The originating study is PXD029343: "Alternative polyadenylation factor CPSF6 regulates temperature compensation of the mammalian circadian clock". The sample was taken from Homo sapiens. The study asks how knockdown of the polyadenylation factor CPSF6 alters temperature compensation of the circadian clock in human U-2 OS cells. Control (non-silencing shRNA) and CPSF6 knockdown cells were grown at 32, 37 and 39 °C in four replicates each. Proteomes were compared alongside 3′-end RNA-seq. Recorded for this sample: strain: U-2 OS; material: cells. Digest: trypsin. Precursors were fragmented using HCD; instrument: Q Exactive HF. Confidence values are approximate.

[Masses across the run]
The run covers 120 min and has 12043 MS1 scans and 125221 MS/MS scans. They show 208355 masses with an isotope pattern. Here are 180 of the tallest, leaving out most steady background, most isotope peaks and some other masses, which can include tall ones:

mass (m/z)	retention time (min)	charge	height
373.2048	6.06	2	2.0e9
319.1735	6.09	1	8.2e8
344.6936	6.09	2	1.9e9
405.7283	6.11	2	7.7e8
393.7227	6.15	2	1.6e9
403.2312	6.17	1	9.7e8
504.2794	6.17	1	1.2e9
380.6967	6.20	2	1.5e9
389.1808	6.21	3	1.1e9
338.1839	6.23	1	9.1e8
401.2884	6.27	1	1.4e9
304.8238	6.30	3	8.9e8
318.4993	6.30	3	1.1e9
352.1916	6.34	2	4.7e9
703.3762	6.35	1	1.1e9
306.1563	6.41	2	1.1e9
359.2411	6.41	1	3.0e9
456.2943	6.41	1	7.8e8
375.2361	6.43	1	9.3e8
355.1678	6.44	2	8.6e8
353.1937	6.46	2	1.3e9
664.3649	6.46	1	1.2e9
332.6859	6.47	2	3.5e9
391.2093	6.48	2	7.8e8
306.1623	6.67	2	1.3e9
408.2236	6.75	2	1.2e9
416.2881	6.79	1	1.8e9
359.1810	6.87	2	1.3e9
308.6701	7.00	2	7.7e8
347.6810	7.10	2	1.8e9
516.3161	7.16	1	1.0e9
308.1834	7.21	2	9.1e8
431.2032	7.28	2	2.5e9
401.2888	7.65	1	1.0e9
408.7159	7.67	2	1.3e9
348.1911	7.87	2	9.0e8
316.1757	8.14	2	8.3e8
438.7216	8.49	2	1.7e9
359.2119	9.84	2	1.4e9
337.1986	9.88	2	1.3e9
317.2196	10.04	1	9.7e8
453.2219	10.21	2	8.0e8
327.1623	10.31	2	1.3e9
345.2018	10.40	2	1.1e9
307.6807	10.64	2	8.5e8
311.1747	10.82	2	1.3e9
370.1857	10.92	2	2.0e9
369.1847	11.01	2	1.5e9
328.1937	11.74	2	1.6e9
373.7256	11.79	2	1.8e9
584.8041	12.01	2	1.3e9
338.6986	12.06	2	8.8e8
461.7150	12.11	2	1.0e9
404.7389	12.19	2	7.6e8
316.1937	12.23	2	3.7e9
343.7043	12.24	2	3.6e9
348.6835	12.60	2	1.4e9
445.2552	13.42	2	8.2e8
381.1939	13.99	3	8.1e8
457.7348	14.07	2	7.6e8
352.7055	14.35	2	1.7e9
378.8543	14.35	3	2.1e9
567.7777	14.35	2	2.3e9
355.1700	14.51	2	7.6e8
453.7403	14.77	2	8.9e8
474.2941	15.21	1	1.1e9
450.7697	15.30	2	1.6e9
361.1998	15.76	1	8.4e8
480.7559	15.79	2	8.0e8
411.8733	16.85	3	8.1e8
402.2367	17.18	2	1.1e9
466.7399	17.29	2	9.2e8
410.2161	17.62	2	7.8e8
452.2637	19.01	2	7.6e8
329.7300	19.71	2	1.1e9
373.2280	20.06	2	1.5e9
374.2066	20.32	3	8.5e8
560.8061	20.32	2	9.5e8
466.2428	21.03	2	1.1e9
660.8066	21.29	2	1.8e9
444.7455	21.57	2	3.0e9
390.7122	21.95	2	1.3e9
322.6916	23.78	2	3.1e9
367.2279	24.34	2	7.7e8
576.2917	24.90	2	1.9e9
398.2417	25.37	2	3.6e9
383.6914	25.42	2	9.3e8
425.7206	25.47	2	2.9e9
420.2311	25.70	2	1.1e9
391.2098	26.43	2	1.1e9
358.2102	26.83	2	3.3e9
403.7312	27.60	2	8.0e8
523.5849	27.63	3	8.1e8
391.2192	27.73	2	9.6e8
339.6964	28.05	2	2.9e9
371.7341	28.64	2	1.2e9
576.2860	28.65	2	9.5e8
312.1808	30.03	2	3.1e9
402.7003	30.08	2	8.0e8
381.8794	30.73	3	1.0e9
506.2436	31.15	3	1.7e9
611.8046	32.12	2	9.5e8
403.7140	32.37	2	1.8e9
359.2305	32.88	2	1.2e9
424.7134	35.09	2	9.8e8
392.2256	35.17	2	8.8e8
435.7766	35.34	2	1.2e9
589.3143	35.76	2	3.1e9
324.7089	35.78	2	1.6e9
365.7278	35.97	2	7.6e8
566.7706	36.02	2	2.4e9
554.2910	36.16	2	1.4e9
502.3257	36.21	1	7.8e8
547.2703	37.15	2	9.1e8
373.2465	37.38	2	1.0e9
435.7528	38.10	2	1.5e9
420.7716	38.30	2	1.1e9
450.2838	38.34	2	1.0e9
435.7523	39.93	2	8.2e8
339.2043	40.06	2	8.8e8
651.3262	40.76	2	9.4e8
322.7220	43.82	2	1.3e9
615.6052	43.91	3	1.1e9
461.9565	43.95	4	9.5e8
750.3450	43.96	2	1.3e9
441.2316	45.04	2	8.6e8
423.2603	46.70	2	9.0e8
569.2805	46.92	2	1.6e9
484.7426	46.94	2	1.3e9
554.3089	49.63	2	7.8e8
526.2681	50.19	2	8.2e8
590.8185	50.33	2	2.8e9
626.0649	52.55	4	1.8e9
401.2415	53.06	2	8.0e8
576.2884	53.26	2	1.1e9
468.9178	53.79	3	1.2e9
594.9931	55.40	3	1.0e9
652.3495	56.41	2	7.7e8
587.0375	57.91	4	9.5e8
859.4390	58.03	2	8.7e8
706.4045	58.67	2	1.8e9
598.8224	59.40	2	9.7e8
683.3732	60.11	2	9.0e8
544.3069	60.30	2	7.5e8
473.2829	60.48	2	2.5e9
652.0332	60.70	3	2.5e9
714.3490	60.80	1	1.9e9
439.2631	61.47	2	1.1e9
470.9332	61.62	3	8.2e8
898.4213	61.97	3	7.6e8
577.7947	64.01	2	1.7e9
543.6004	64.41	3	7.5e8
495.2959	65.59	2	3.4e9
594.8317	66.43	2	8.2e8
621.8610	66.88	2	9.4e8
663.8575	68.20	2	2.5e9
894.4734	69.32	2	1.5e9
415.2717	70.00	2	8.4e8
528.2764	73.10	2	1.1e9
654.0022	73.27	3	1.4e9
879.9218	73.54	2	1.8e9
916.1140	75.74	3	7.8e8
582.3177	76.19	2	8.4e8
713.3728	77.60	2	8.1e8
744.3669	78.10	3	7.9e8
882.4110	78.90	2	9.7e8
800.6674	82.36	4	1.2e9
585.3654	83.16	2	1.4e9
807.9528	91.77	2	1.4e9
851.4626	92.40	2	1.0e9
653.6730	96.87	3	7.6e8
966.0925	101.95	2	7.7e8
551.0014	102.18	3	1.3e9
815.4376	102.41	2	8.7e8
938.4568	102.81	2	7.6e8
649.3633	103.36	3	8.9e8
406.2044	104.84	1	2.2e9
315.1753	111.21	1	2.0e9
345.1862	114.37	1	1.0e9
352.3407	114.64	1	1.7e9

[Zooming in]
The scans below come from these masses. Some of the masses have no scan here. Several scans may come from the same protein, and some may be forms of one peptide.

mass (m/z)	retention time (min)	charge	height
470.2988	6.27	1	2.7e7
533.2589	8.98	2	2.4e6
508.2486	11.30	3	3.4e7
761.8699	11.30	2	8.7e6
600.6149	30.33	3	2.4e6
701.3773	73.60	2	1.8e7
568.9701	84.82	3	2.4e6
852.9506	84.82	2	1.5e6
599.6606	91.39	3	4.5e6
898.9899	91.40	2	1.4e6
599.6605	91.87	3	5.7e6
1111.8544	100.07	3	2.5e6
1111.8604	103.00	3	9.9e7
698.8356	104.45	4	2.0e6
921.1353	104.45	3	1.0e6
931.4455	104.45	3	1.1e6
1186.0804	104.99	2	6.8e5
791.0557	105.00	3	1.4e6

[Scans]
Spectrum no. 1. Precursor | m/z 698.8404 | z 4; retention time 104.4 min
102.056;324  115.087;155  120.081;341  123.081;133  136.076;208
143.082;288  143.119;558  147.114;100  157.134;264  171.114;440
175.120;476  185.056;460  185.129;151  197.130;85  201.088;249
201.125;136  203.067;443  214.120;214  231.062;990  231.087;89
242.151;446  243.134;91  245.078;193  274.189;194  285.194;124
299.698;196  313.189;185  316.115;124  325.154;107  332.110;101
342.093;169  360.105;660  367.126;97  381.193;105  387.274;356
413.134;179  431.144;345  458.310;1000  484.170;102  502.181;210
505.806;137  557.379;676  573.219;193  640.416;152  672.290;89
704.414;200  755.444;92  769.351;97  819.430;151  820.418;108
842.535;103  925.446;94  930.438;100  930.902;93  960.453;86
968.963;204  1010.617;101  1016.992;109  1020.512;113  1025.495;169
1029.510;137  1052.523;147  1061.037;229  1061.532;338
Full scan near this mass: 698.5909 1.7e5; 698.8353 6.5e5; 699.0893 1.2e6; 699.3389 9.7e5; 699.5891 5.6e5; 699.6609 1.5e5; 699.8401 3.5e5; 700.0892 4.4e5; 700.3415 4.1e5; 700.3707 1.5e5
Peak assignments: imm. E = 102.06 | int AA-CO = 115.09 | int AA = 143.08 | int AV-CO = 143.12 | int AL-CO = 157.13 | int AV = 171.11 | y1 = 175.12 | int AL = 185.13 | int EA = 201.09 | int LS = 201.13 | a2 = 203.07 | int AAA = 214.12 | b2 = 231.06 | int AAV = 242.15 | int DE = 245.08 | y2 = 274.19 | int AAAV = 313.19 | int DEA = 316.12 | a3 = 332.11 | b3-H2O = 342.09 | b3 = 360.11 | y3 = 387.27 | b4-H2O = 413.13 | b4 = 431.14 | y4 = 458.31 | b5-H2O = 484.17 | b5 = 502.18 | y5 = 557.38 | b6 = 573.22 | y6-CH4SO = 640.42 | b7 = 672.29 | y6 = 704.41 | y7-CH4SO = 755.44 | y16^2 = 925.45 | b18^2 = 930.90 | y17-NH3^2 = 960.45 | y17^2 = 968.96 | y18-NH3^2 = 1016.99 | y18^2 = 1025.50
Candidate peptides:
* DDEAAAVALSSLIHALDDLDM[+15.9949]VAIVR plus an iron(III) ion in place of three protons (+52.911 Da), site not determined [highly likely]
Protein: X-ray repair cross-complementing protein 5 (XRCC5, P13010)

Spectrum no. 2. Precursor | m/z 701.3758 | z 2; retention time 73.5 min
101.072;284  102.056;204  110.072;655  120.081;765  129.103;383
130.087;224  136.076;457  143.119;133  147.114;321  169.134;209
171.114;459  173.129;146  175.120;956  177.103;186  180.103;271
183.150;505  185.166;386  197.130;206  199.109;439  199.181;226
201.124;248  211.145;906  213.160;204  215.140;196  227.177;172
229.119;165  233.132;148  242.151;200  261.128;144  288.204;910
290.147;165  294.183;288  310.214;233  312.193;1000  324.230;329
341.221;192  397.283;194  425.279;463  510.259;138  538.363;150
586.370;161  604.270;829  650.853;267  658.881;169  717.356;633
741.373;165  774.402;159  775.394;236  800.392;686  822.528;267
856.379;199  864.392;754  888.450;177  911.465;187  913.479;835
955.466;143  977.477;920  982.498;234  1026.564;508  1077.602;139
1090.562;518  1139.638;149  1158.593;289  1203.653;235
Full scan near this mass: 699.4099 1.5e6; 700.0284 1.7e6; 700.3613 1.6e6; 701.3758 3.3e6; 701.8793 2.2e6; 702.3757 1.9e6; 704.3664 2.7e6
Peak assignments: imm. Q = 101.07 | imm. E = 102.06 | a2 = 171.11 | y1 = 175.12 | b2 = 199.11 | y2 = 290.15 | b3-H2O = 294.18 | b3 = 312.19 | int PLL = 324.23 | a4 = 397.28 | b4 = 425.28 | b5 = 538.36 | y5 = 604.27 | y11^2 = 650.85 | y6 = 717.36 | y7-CH4SO = 800.39 | y7 = 864.39 | y8-CH4SO = 913.48 | y8 = 977.48 | y9-CH4SO = 1026.56 | y9 = 1090.56 | y10 = 1203.65
Candidate peptides:
* TPLLLM[+15.9949]LGQEDR [almost certain]
Protein: Acylamino-acid-releasing enzyme (APEH, P13798)

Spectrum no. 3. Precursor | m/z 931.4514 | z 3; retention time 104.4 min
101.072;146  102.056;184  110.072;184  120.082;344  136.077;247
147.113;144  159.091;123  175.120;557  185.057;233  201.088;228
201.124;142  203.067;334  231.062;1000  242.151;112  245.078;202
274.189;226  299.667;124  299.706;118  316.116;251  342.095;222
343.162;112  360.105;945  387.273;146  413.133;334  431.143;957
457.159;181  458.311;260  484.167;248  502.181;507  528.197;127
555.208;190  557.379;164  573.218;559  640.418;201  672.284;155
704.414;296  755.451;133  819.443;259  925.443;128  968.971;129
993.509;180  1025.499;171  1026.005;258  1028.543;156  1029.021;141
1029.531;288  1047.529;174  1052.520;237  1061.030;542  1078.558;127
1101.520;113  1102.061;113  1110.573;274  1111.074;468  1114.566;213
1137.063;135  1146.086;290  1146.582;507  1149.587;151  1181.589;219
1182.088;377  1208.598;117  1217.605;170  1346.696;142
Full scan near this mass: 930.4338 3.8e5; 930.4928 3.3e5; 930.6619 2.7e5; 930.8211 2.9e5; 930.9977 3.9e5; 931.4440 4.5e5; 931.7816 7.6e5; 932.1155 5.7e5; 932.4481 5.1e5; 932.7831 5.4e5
The same neutral mass as scan 1, at another charge and at about the same time. The peaks in common include that scan's y1, y2, y3, y4, y5, y6, y16^2 and y18^2.
Peak assignments: imm. E = 102.06 | imm. H = 110.07 | y1 = 175.12 | int EA = 201.09 | int LS = 201.12 | a2 = 203.07 | b2 = 231.06 | int AAV = 242.15 | int DE = 245.08 | y2 = 274.19 | int DEA = 316.12 | b3-H2O = 342.10 | int EAAA = 343.16 | b3 = 360.11 | y3 = 387.27 | b4-H2O = 413.13 | b4 = 431.14 | y4 = 458.31 | b5-H2O = 484.17 | b5 = 502.18 | b6-H2O = 555.21 | y5 = 557.38 | b6 = 573.22 | y6-CH4SO = 640.42 | b7 = 672.28 | y6 = 704.41 | y7 = 819.44 | y16^2 = 925.44 | y18-CH4SO^2 = 993.51 | y18^2 = 1025.50 | y18^2 isotope = 1026.01 | y19-CH4SO^2 = 1029.02 | y19-CH4SO^2 isotope = 1029.53 | y19^2 = 1061.03 | y21-H2O^2 = 1137.06 | y22-CH4SO^2 = 1149.59 | y22^2 = 1181.59 | y22^2 isotope = 1182.09 | y23-NH3^2 = 1208.60
Candidate peptides:
* DDEAAAVALSSLIHALDDLDM[+15.9949]VAIVR with an iron(III) ion in place of three protons (+52.911 Da) (unlocalised) [highly likely]
Protein: X-ray repair cross-complementing protein 5 (XRCC5, P13010)

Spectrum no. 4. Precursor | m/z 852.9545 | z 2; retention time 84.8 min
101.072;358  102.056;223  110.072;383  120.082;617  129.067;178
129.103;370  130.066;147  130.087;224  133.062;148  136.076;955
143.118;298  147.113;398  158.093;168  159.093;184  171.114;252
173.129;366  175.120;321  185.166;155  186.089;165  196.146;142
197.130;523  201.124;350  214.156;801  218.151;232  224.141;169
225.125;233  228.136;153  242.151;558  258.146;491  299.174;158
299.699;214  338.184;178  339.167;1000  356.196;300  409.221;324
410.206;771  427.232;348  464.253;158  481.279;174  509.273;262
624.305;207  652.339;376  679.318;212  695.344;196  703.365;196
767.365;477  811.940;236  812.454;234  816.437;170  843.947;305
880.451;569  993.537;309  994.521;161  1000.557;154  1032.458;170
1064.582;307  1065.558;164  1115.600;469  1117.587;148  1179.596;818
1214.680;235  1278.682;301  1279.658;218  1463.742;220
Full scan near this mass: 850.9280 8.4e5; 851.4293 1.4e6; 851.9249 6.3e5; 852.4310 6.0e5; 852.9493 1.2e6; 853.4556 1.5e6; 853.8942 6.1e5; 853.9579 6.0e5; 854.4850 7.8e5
Peak assignments: a1 = 101.07 | y1-H2O = 129.10 | y1-NH3 = 130.09 | int AV-CO = 143.12 | y1 = 147.11 | int NA-CO = 158.09 | int AV = 171.11 | int NA = 186.09 | y2-NH3 = 201.12 | a2 = 214.16 | y2 = 218.15 | b2-H2O = 224.14 | b2-NH3 = 225.13 | int LN = 228.14 | b2 = 242.15 | int LNA = 299.17 | b3-H2O = 338.18 | b3-NH3 = 339.17 | b3 = 356.20 | b4-H2O = 409.22 | b4-NH3 = 410.21 | b4 = 427.23 | b5-NH3 = 509.27 | b6-NH3 = 624.31 | y6 = 652.34 | b7-NH3 = 695.34 | y7-CH4SO = 703.37 | y7 = 767.37 | precursor-H2O^2 = 843.95 | y8 = 880.45 | y9 = 993.54 | y10 = 1064.58 | y11-CH4SO = 1115.60 | y11 = 1179.60 | y12 = 1278.68 | y14 = 1463.74
Candidate peptides:
* QLNAVDALIDSM[+15.9949]SLAK [almost certain]
Protein: X-ray repair cross-complementing protein 5 (XRCC5, P13010)

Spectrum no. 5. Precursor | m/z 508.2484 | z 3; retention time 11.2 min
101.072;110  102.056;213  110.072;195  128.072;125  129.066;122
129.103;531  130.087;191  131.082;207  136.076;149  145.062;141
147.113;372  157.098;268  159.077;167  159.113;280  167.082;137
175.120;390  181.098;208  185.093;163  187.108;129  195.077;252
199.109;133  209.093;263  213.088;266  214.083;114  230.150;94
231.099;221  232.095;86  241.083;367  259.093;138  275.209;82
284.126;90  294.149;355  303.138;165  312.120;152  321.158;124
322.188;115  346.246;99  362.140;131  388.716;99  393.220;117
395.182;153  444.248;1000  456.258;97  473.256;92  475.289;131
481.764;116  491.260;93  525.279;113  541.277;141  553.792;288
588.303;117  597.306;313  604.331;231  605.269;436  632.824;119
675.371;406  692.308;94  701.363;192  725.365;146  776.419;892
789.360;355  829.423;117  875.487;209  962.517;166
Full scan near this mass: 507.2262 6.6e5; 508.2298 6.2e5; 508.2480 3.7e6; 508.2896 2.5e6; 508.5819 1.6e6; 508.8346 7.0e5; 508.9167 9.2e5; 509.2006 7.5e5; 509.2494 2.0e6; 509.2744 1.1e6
Peak assignments: a1 = 102.06 | y1-H2O = 129.10 | y1-NH3 = 130.09 | y1 = 147.11 | int SGS-H2O = 214.08 | a2 = 231.10 | int SGS = 232.10 | b2-H2O = 241.08 | b2 = 259.09 | y2 = 275.21 | b3-H2O = 312.12 | y3 = 346.25 | y7^2 = 388.72 | y9-NH3^2 = 473.26 | y4 = 475.29 | y9^2 = 481.76 | y10^2 = 525.28 | y11^2 = 553.79 | y12-H2O^2 = 588.30 | y12^2 = 597.31 | y5 = 604.33 | y13^2 = 632.82 | y6 = 675.37 | y7 = 776.42 | y8 = 875.49 | y9 = 962.52
Candidate peptides:
* EEASGSSVTAEEAKK [almost certain]
Protein: X-ray repair cross-complementing protein 5 (XRCC5, P13010)

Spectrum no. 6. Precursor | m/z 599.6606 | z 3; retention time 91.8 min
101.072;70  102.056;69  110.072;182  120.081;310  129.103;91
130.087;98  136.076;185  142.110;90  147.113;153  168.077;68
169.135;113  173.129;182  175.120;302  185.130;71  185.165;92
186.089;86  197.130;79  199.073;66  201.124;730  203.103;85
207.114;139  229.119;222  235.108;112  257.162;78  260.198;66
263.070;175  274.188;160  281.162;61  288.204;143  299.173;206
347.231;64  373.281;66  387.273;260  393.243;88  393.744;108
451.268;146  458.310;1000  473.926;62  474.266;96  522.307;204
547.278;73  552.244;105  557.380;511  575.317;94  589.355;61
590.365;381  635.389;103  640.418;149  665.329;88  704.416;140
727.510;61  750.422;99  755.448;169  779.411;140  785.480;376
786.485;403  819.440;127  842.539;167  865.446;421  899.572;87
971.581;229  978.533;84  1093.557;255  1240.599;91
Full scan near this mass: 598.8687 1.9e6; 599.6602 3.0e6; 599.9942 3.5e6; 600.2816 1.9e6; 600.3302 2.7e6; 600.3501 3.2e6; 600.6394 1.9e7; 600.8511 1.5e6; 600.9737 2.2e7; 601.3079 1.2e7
Relative to scan 3, the neutral mass is about 995.37 Da lighter. Shared peaks include scan 3's y1, y2, y3, y4, y5, y6 and y7.
Peak assignments: imm. H = 110.07 | a2 = 173.13 | y1 = 175.12 | int AL = 185.13 | b2 = 201.12 | int LD = 229.12 | y2-NH3 = 257.16 | int DM[+15.9949] = 263.07 | y2 = 274.19 | y3 = 387.27 | b4 = 451.27 | y4 = 458.31 | b5 = 522.31 | b10^2 = 547.28 | y5 = 557.38 | b6 = 635.39 | y6-CH4SO = 640.42 | y6 = 704.42 | b7 = 750.42 | y7-CH4SO = 755.45 | y7 = 819.44 | b8 = 865.45 | b9 = 978.53 | b10 = 1093.56 | b11 = 1240.60
Candidate peptides:
* SLIHALDDLDM[+15.9949]VAIVR [almost certain]
Protein: X-ray repair cross-complementing protein 5 (XRCC5, P13010)

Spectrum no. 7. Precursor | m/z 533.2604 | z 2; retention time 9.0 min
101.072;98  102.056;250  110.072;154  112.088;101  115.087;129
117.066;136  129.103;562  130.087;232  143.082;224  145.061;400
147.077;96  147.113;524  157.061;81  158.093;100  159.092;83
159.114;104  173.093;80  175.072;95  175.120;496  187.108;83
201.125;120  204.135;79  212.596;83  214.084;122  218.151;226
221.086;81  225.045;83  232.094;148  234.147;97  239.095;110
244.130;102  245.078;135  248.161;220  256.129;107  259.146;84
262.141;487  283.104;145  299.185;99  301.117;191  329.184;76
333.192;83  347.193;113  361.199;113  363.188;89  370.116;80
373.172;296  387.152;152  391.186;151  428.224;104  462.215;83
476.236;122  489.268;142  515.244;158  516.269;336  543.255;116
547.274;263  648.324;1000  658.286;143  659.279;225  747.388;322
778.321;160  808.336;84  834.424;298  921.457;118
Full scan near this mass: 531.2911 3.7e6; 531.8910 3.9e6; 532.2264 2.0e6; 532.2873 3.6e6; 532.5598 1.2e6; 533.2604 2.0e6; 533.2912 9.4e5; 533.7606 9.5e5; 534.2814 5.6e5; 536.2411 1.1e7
Peak assignments: imm. E = 102.06 | a2 = 117.07 | y1-H2O = 129.10 | y1-NH3 = 130.09 | b2 = 145.06 | y1 = 147.11 | y2-NH3 = 201.13 | b3-H2O = 214.08 | y2 = 218.15 | b3 = 232.09 | b4-H2O = 301.12 | y3-H2O = 329.18 | y3 = 347.19 | y4 = 476.24 | y5 = 547.27 | y6 = 648.32 | y7 = 747.39 | y8 = 834.42 | y9 = 921.46
Candidate peptides:
* SGSSVTAEEAK [almost certain]
Protein: X-ray repair cross-complementing protein 5 (XRCC5, P13010)

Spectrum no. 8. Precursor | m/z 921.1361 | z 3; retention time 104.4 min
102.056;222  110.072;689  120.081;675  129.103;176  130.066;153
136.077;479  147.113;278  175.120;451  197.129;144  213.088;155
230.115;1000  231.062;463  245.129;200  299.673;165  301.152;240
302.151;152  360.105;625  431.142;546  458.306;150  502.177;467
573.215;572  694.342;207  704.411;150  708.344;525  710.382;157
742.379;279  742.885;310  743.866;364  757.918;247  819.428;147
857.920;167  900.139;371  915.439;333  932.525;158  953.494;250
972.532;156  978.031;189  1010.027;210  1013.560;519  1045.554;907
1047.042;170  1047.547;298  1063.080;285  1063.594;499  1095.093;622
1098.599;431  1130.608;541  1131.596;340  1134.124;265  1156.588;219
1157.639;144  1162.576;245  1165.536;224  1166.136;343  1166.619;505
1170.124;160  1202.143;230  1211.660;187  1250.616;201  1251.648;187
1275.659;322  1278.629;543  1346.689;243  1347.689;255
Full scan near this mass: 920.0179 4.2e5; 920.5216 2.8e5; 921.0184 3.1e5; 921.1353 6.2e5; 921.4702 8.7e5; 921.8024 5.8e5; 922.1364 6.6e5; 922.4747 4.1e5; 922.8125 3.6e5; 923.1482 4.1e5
Peak assignments: nothing assigned
Candidate peptides: no reliable match

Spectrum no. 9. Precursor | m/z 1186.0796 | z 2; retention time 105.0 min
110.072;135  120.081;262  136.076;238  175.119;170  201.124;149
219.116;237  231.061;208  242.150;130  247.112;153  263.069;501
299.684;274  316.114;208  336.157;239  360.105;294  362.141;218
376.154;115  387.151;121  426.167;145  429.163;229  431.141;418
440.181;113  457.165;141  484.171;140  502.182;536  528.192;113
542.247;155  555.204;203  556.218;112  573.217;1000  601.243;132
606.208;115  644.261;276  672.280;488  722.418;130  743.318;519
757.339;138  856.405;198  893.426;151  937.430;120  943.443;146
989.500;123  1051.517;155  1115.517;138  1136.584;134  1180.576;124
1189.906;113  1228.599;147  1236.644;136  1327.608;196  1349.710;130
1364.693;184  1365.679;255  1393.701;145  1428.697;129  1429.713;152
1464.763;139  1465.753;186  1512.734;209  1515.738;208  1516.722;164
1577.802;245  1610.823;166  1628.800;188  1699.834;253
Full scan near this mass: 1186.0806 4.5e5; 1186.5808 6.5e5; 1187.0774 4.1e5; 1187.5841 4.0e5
Compared with scan 3, the neutral mass is about 421.19 Da lighter. Shared peaks include scan 3's b2, b3, b4, b5, b6 and b7.
Peak assignments: imm. H = 110.07 | int LS = 201.12 | int M[+15.9949]V-CO = 219.12 | b2 = 231.06 | int AAV = 242.15 | int M[+15.9949]V = 247.11 | int DM[+15.9949] = 263.07 | int DEA = 316.11 | y3 = 336.16 | b3 = 360.11 | int DM[+15.9949]V = 362.14 | int LDM[+15.9949] = 376.15 | int DEAA = 387.15 | b4 = 431.14 | b5-H2O = 484.17 | b5 = 502.18 | b6-H2O = 555.20 | b6 = 573.22 | b7 = 672.28 | b8 = 743.32 | b9 = 856.41 | b10 = 943.44 | y10 = 1115.52 | y11 = 1228.60 | b14 = 1393.70 | y13 = 1428.70 | y13 isotope = 1429.71 | y14 = 1515.74 | b16 = 1577.80 | y15-H2O = 1610.82 | y15 = 1628.80 | y16 = 1699.83
Candidate peptides:
* DDEAAAVALSSLIHALDDLDM[+15.9949]VA [almost certain]
Protein: X-ray repair cross-complementing protein 5 (XRCC5, P13010)

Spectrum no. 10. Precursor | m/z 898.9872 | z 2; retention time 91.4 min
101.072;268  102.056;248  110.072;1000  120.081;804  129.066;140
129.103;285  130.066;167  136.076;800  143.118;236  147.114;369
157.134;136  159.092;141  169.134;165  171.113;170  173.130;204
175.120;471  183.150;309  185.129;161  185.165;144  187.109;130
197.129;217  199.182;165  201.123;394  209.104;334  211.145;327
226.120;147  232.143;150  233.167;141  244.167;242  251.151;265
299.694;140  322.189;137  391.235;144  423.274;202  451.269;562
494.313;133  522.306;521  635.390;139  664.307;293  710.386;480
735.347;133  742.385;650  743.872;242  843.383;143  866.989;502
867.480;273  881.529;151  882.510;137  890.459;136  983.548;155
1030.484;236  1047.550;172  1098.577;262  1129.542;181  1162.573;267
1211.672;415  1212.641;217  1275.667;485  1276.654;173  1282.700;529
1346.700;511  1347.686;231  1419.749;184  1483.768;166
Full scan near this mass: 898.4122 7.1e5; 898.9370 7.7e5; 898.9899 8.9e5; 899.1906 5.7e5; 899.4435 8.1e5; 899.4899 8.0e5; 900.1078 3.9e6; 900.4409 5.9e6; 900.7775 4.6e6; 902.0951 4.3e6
Same neutral mass as scan 6, at another charge and at about the same time. Shared peaks include that scan's b2, b4, b5, b6 and y1.
Peak assignments: imm. H = 110.07 | a2 = 173.13 | y1 = 175.12 | b2 = 201.12 | int IHA = 322.19 | a4 = 423.27 | b4 = 451.27 | a5 = 494.31 | b5 = 522.31 | b6 = 635.39 | y13-CH4SO^2 = 710.39 | y13^2 = 742.39 | precursor-CH4SO^2 = 866.99 | y9 = 1047.55 | y10-CH4SO = 1098.58 | y10 = 1162.57 | y11-CH4SO = 1211.67 | y11 = 1275.67 | y12-CH4SO = 1282.70 | y12 = 1346.70 | y13 = 1483.77
Candidate peptides:
* SLIHALDDLDM[+15.9949]VAIVR [highly likely]
Protein: X-ray repair cross-complementing protein 5 (XRCC5, P13010)

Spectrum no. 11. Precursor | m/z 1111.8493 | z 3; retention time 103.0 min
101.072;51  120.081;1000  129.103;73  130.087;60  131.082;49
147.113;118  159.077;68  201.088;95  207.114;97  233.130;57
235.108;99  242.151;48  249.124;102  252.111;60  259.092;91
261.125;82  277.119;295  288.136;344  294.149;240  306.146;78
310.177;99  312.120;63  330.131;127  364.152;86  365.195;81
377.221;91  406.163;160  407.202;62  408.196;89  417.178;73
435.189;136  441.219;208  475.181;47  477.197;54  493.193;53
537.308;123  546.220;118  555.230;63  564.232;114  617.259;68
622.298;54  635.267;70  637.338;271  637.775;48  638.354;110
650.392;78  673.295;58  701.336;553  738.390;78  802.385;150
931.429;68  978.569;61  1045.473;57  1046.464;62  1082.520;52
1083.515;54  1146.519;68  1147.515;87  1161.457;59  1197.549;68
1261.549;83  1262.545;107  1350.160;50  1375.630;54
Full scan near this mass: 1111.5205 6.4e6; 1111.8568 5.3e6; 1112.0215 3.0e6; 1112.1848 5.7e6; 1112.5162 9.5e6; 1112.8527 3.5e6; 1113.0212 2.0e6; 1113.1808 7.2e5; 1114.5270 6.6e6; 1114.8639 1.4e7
Peak assignments: imm. Q = 101.07 | imm. F = 120.08 | y1-H2O = 129.10 | y1-NH3 = 130.09 | a2 = 131.08 | y1 = 147.11 | b2 = 159.08 | int EA = 201.09 | int SF-CO = 207.11 | int PY-CO = 233.13 | int SF = 235.11 | int QL = 242.15 | int FE-CO = 249.12 | int EE = 259.09 | int PY = 261.13 | int FE = 277.12 | b3-H2O = 288.14 | y2 = 294.15 | b3 = 306.15 | int EEA-H2O = 312.12 | int EEA = 330.13 | int SFE = 364.15 | y3-CH4SO = 377.22 | int FEE = 406.16 | int PYF = 408.20 | b4-H2O = 417.18 | b4 = 435.19 | y3 = 441.22 | int FEEA = 477.20 | int SFEE = 493.19 | b5-H2O = 546.22 | int PYFM[+15.9949] = 555.23 | b5 = 564.23 | b6-H2O = 617.26 | b6 = 635.27 | y5-CH4SO = 637.34 | y5 = 701.34 | y6-CH4SO = 738.39 | y6 = 802.39 | y7 = 931.43 | y8 = 1045.47 | y9-CH4SO = 1082.52 | y9-CH4SO isotope = 1083.52 | y9 = 1146.52 | y9 isotope = 1147.52 | y10-CH4SO = 1197.55 | y10 = 1261.55 | y10 isotope = 1262.55
Candidate peptides:
* ASFEEASNQLIN[+0.9840]HIEQFLDTNETPYFM[+15.9949]K [about even]
* ASFEEASN[+0.9840]QLINHIEQFLDTNETPYFM[+15.9949]K [less likely]
* ASFEEASNQLINHIEQFLDTN[+0.9840]ETPYFM[+15.9949]K [less likely]
* ASFEEASNQLINHIEQ[+0.9840]FLDTNETPYFM[+15.9949]K [less likely]
Protein: X-ray repair cross-complementing protein 5 (XRCC5, P13010)

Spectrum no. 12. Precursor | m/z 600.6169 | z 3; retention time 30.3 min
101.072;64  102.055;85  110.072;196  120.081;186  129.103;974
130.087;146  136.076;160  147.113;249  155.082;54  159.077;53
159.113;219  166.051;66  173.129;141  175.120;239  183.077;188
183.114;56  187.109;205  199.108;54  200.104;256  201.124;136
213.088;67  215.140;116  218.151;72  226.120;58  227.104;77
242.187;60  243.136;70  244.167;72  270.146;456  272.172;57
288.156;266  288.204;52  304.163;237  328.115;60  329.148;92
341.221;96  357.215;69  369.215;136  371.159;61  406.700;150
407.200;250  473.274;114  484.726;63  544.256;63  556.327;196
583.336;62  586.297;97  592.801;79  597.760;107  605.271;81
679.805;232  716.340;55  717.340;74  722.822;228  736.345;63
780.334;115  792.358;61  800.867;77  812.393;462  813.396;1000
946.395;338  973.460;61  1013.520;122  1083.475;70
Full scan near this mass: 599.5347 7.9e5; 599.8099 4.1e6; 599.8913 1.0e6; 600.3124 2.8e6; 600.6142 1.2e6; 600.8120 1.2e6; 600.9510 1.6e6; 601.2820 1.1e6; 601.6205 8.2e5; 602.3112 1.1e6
Peak assignments: imm. Q = 101.07 | imm. E = 102.06 | imm. H = 110.07 | imm. F = 120.08 | y1-H2O = 129.10 | y1-NH3 = 130.09 | y1 = 147.11 | b2-NH3 = 183.08 | b2 = 200.10 | y2-NH3 = 201.12 | y2 = 218.15 | int PTA = 270.15 | b3 = 329.15 | int DGPT = 371.16 | y5 = 473.27 | y9^2 = 484.73 | b10-H2O^2 = 597.76 | y12^2 = 679.81 | y7 = 717.34 | y13^2 = 736.35 | y14-NH3^2 = 792.36 | y14^2 = 800.87
Candidate peptides:
* AQEIFQDNHEDGPTAK [almost certain]
Protein: X-ray repair cross-complementing protein 5 (XRCC5, P13010)

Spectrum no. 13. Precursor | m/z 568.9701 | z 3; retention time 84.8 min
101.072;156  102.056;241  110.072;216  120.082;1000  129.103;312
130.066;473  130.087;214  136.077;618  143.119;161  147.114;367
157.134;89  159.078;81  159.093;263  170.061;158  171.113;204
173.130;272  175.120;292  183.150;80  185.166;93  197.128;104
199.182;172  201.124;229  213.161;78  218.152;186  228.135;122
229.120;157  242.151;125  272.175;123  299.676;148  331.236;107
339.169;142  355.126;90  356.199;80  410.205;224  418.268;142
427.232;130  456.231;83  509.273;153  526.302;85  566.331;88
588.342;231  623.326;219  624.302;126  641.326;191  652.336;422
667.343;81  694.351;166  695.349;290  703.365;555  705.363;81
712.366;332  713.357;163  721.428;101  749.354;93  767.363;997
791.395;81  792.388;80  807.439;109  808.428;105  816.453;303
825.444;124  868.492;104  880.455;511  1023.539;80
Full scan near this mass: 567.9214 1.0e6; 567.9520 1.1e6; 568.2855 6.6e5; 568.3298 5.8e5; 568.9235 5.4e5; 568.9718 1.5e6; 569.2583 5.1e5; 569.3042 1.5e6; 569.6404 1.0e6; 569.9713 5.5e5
Same neutral mass as scan 4, at another charge and at about the same time. Shared peaks include scan 4's b2, b3, b4, y1, y2, y6, y7 and y8.
Peak assignments: a1 = 101.07 | y1-H2O = 129.10 | y1-NH3 = 130.09 | int AV-CO = 143.12 | y1 = 147.11 | int AV = 171.11 | y2-NH3 = 201.12 | y2 = 218.15 | int LN = 228.14 | int ID = 229.12 | b2 = 242.15 | y3 = 331.24 | b3-NH3 = 339.17 | b3 = 356.20 | b4-NH3 = 410.21 | y4 = 418.27 | b4 = 427.23 | b5-NH3 = 509.27 | b5 = 526.30 | y6-CH4SO = 588.34 | b6-H2O = 623.33 | b6-NH3 = 624.30 | b6 = 641.33 | y6 = 652.34 | b7-H2O = 694.35 | y7-CH4SO = 703.37 | b7 = 712.37 | y7-H2O = 749.35 | y7 = 767.36 | b8-H2O = 807.44 | b8-NH3 = 808.43 | y8-CH4SO = 816.45 | b8 = 825.44 | y8 = 880.46
Candidate peptides:
* QLNAVDALIDSM[+15.9949]SLAK [almost certain]
Protein: X-ray repair cross-complementing protein 5 (XRCC5, P13010)

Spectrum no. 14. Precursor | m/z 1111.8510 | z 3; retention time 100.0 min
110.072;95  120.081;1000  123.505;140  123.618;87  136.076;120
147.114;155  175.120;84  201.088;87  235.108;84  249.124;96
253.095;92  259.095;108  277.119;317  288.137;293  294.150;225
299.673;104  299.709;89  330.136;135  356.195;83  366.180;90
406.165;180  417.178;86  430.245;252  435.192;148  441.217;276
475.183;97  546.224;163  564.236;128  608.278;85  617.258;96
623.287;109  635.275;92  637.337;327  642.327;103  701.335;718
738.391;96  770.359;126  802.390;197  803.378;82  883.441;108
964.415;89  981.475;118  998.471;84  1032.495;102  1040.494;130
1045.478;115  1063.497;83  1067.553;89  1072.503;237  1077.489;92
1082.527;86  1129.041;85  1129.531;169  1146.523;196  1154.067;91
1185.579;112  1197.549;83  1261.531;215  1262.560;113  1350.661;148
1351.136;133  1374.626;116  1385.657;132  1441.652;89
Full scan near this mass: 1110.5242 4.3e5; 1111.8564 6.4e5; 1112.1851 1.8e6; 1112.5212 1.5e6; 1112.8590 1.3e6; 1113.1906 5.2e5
Peak assignments: imm. H = 110.07 | imm. F = 120.08 | imm. Y = 136.08 | y1 = 147.11 | int EA = 201.09 | int SF = 235.11 | int N[+0.9840]H = 253.10 | int EE = 259.10 | y2-NH3 = 277.12 | b3-H2O = 288.14 | y2 = 294.15 | int NQL = 356.20 | int IN[+0.9840]H = 366.18 | int FEE = 406.17 | b4-H2O = 417.18 | b4 = 435.19 | y3 = 441.22 | b5-H2O = 546.22 | b5 = 564.24 | b6-H2O = 617.26 | b6 = 635.28 | y5-CH4SO = 637.34 | y5 = 701.34 | y6-CH4SO = 738.39 | y6 = 802.39 | b9 = 964.42 | y8-CH4SO = 981.48 | y17-CH4SO^2 = 1040.49 | y8 = 1045.48 | y17-H2O^2 = 1063.50 | y17^2 = 1072.50 | b10 = 1077.49 | y9-CH4SO = 1082.53 | y18^2 = 1129.04 | y9 = 1146.52 | y19^2 = 1185.58 | y10-CH4SO = 1197.55 | y10 = 1261.53 | y11 = 1374.63 | y23^2 = 1385.66 | y24-NH3^2 = 1441.65
Candidate peptides:
* ASFEEASNQLIN[+0.9840]HIEQFLDTNETPYFM[+15.9949]K [more likely than not]
* ASFEEASNQLINHIEQ[+0.9840]FLDTNETPYFM[+15.9949]K [less likely]
Protein: X-ray repair cross-complementing protein 5 (XRCC5, P13010)

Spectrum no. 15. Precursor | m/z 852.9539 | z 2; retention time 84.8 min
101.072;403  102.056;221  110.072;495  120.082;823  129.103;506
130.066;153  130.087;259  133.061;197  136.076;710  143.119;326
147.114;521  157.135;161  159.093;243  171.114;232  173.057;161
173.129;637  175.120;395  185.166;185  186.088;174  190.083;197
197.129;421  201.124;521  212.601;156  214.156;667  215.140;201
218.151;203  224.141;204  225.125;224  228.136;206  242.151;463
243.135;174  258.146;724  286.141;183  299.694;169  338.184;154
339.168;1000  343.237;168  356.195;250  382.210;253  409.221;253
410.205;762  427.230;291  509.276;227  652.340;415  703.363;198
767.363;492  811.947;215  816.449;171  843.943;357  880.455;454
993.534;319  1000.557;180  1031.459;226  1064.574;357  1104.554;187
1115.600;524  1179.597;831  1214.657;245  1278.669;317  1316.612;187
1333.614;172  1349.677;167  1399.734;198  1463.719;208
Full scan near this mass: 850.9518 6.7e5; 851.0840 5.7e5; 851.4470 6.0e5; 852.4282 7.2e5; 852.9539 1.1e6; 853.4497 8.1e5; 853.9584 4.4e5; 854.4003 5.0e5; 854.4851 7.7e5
Same precursor as scan 4 and at about the same time. The peaks in common include scan 4's y2, y6, y7, y8, y9, y10, y11 and y12.
Peak assignments: a1 = 101.07 | y1-H2O = 129.10 | y1-NH3 = 130.09 | int AV-CO = 143.12 | y1 = 147.11 | int AV = 171.11 | int NA = 186.09 | y2-NH3 = 201.12 | a2 = 214.16 | y2 = 218.15 | b2-H2O = 224.14 | b2-NH3 = 225.13 | int LN = 228.14 | b2 = 242.15 | int AVD = 286.14 | b3-H2O = 338.18 | b3-NH3 = 339.17 | b3 = 356.20 | b4-H2O = 409.22 | b4-NH3 = 410.21 | b4 = 427.23 | b5-NH3 = 509.28 | y6 = 652.34 | y7-CH4SO = 703.36 | y7 = 767.36 | y8-CH4SO = 816.45 | precursor-H2O^2 = 843.94 | y8 = 880.46 | y9 = 993.53 | y10 = 1064.57 | y11-CH4SO = 1115.60 | y11 = 1179.60 | y12 = 1278.67
Candidate peptides:
* QLNAVDALIDSM[+15.9949]SLAK [almost certain]
Protein: X-ray repair cross-complementing protein 5 (XRCC5, P13010)

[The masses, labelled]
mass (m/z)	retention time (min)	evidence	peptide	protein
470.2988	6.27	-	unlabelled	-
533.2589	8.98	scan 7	SGSSVTAEEAK	XRCC5
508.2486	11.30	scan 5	EEASGSSVTAEEAKK	XRCC5
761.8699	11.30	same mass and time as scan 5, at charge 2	EEASGSSVTAEEAKK	XRCC5
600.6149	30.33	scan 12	AQEIFQDNHEDGPTAK	XRCC5
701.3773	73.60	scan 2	TPLLLM[+15.9949]LGQEDR	APEH
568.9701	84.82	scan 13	QLNAVDALIDSM[+15.9949]SLAK	XRCC5
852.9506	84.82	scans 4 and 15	QLNAVDALIDSM[+15.9949]SLAK	XRCC5
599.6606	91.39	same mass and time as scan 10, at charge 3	SLIHALDDLDM[+15.9949]VAIVR	XRCC5
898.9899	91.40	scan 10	SLIHALDDLDM[+15.9949]VAIVR	XRCC5
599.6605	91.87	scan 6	SLIHALDDLDM[+15.9949]VAIVR	XRCC5
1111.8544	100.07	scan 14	ASFEEASNQLIN[+0.9840]HIEQFLDTNETPYFM[+15.9949]K (site uncertain)	XRCC5
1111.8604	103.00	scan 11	ASFEEASNQLIN[+0.9840]HIEQFLDTNETPYFM[+15.9949]K (site uncertain)	XRCC5
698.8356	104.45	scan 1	DDEAAAVALSSLIHALDDLDM[+15.9949]VAIVR plus an iron(III) ion in place of three protons (+52.911 Da), site not determined	XRCC5
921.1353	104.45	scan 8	unlabelled	-
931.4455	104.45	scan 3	DDEAAAVALSSLIHALDDLDM[+15.9949]VAIVR with an iron(III) ion in place of three protons (+52.911 Da); the site is not settled	XRCC5
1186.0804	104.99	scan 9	DDEAAAVALSSLIHALDDLDM[+15.9949]VA	XRCC5
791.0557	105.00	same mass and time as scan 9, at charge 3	DDEAAAVALSSLIHALDDLDM[+15.9949]VA	XRCC5

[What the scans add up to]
- Scans 1, 3, 4, 5, 6, 7, 9, 10, 11, 12, 13, 14 and 15: 8 peptides of X-ray repair cross-complementing protein 5 (XRCC5, P13010). These scans cover residues 369-394, 450-465, 550-565, 607-634 and 689-703 of its 732 residues.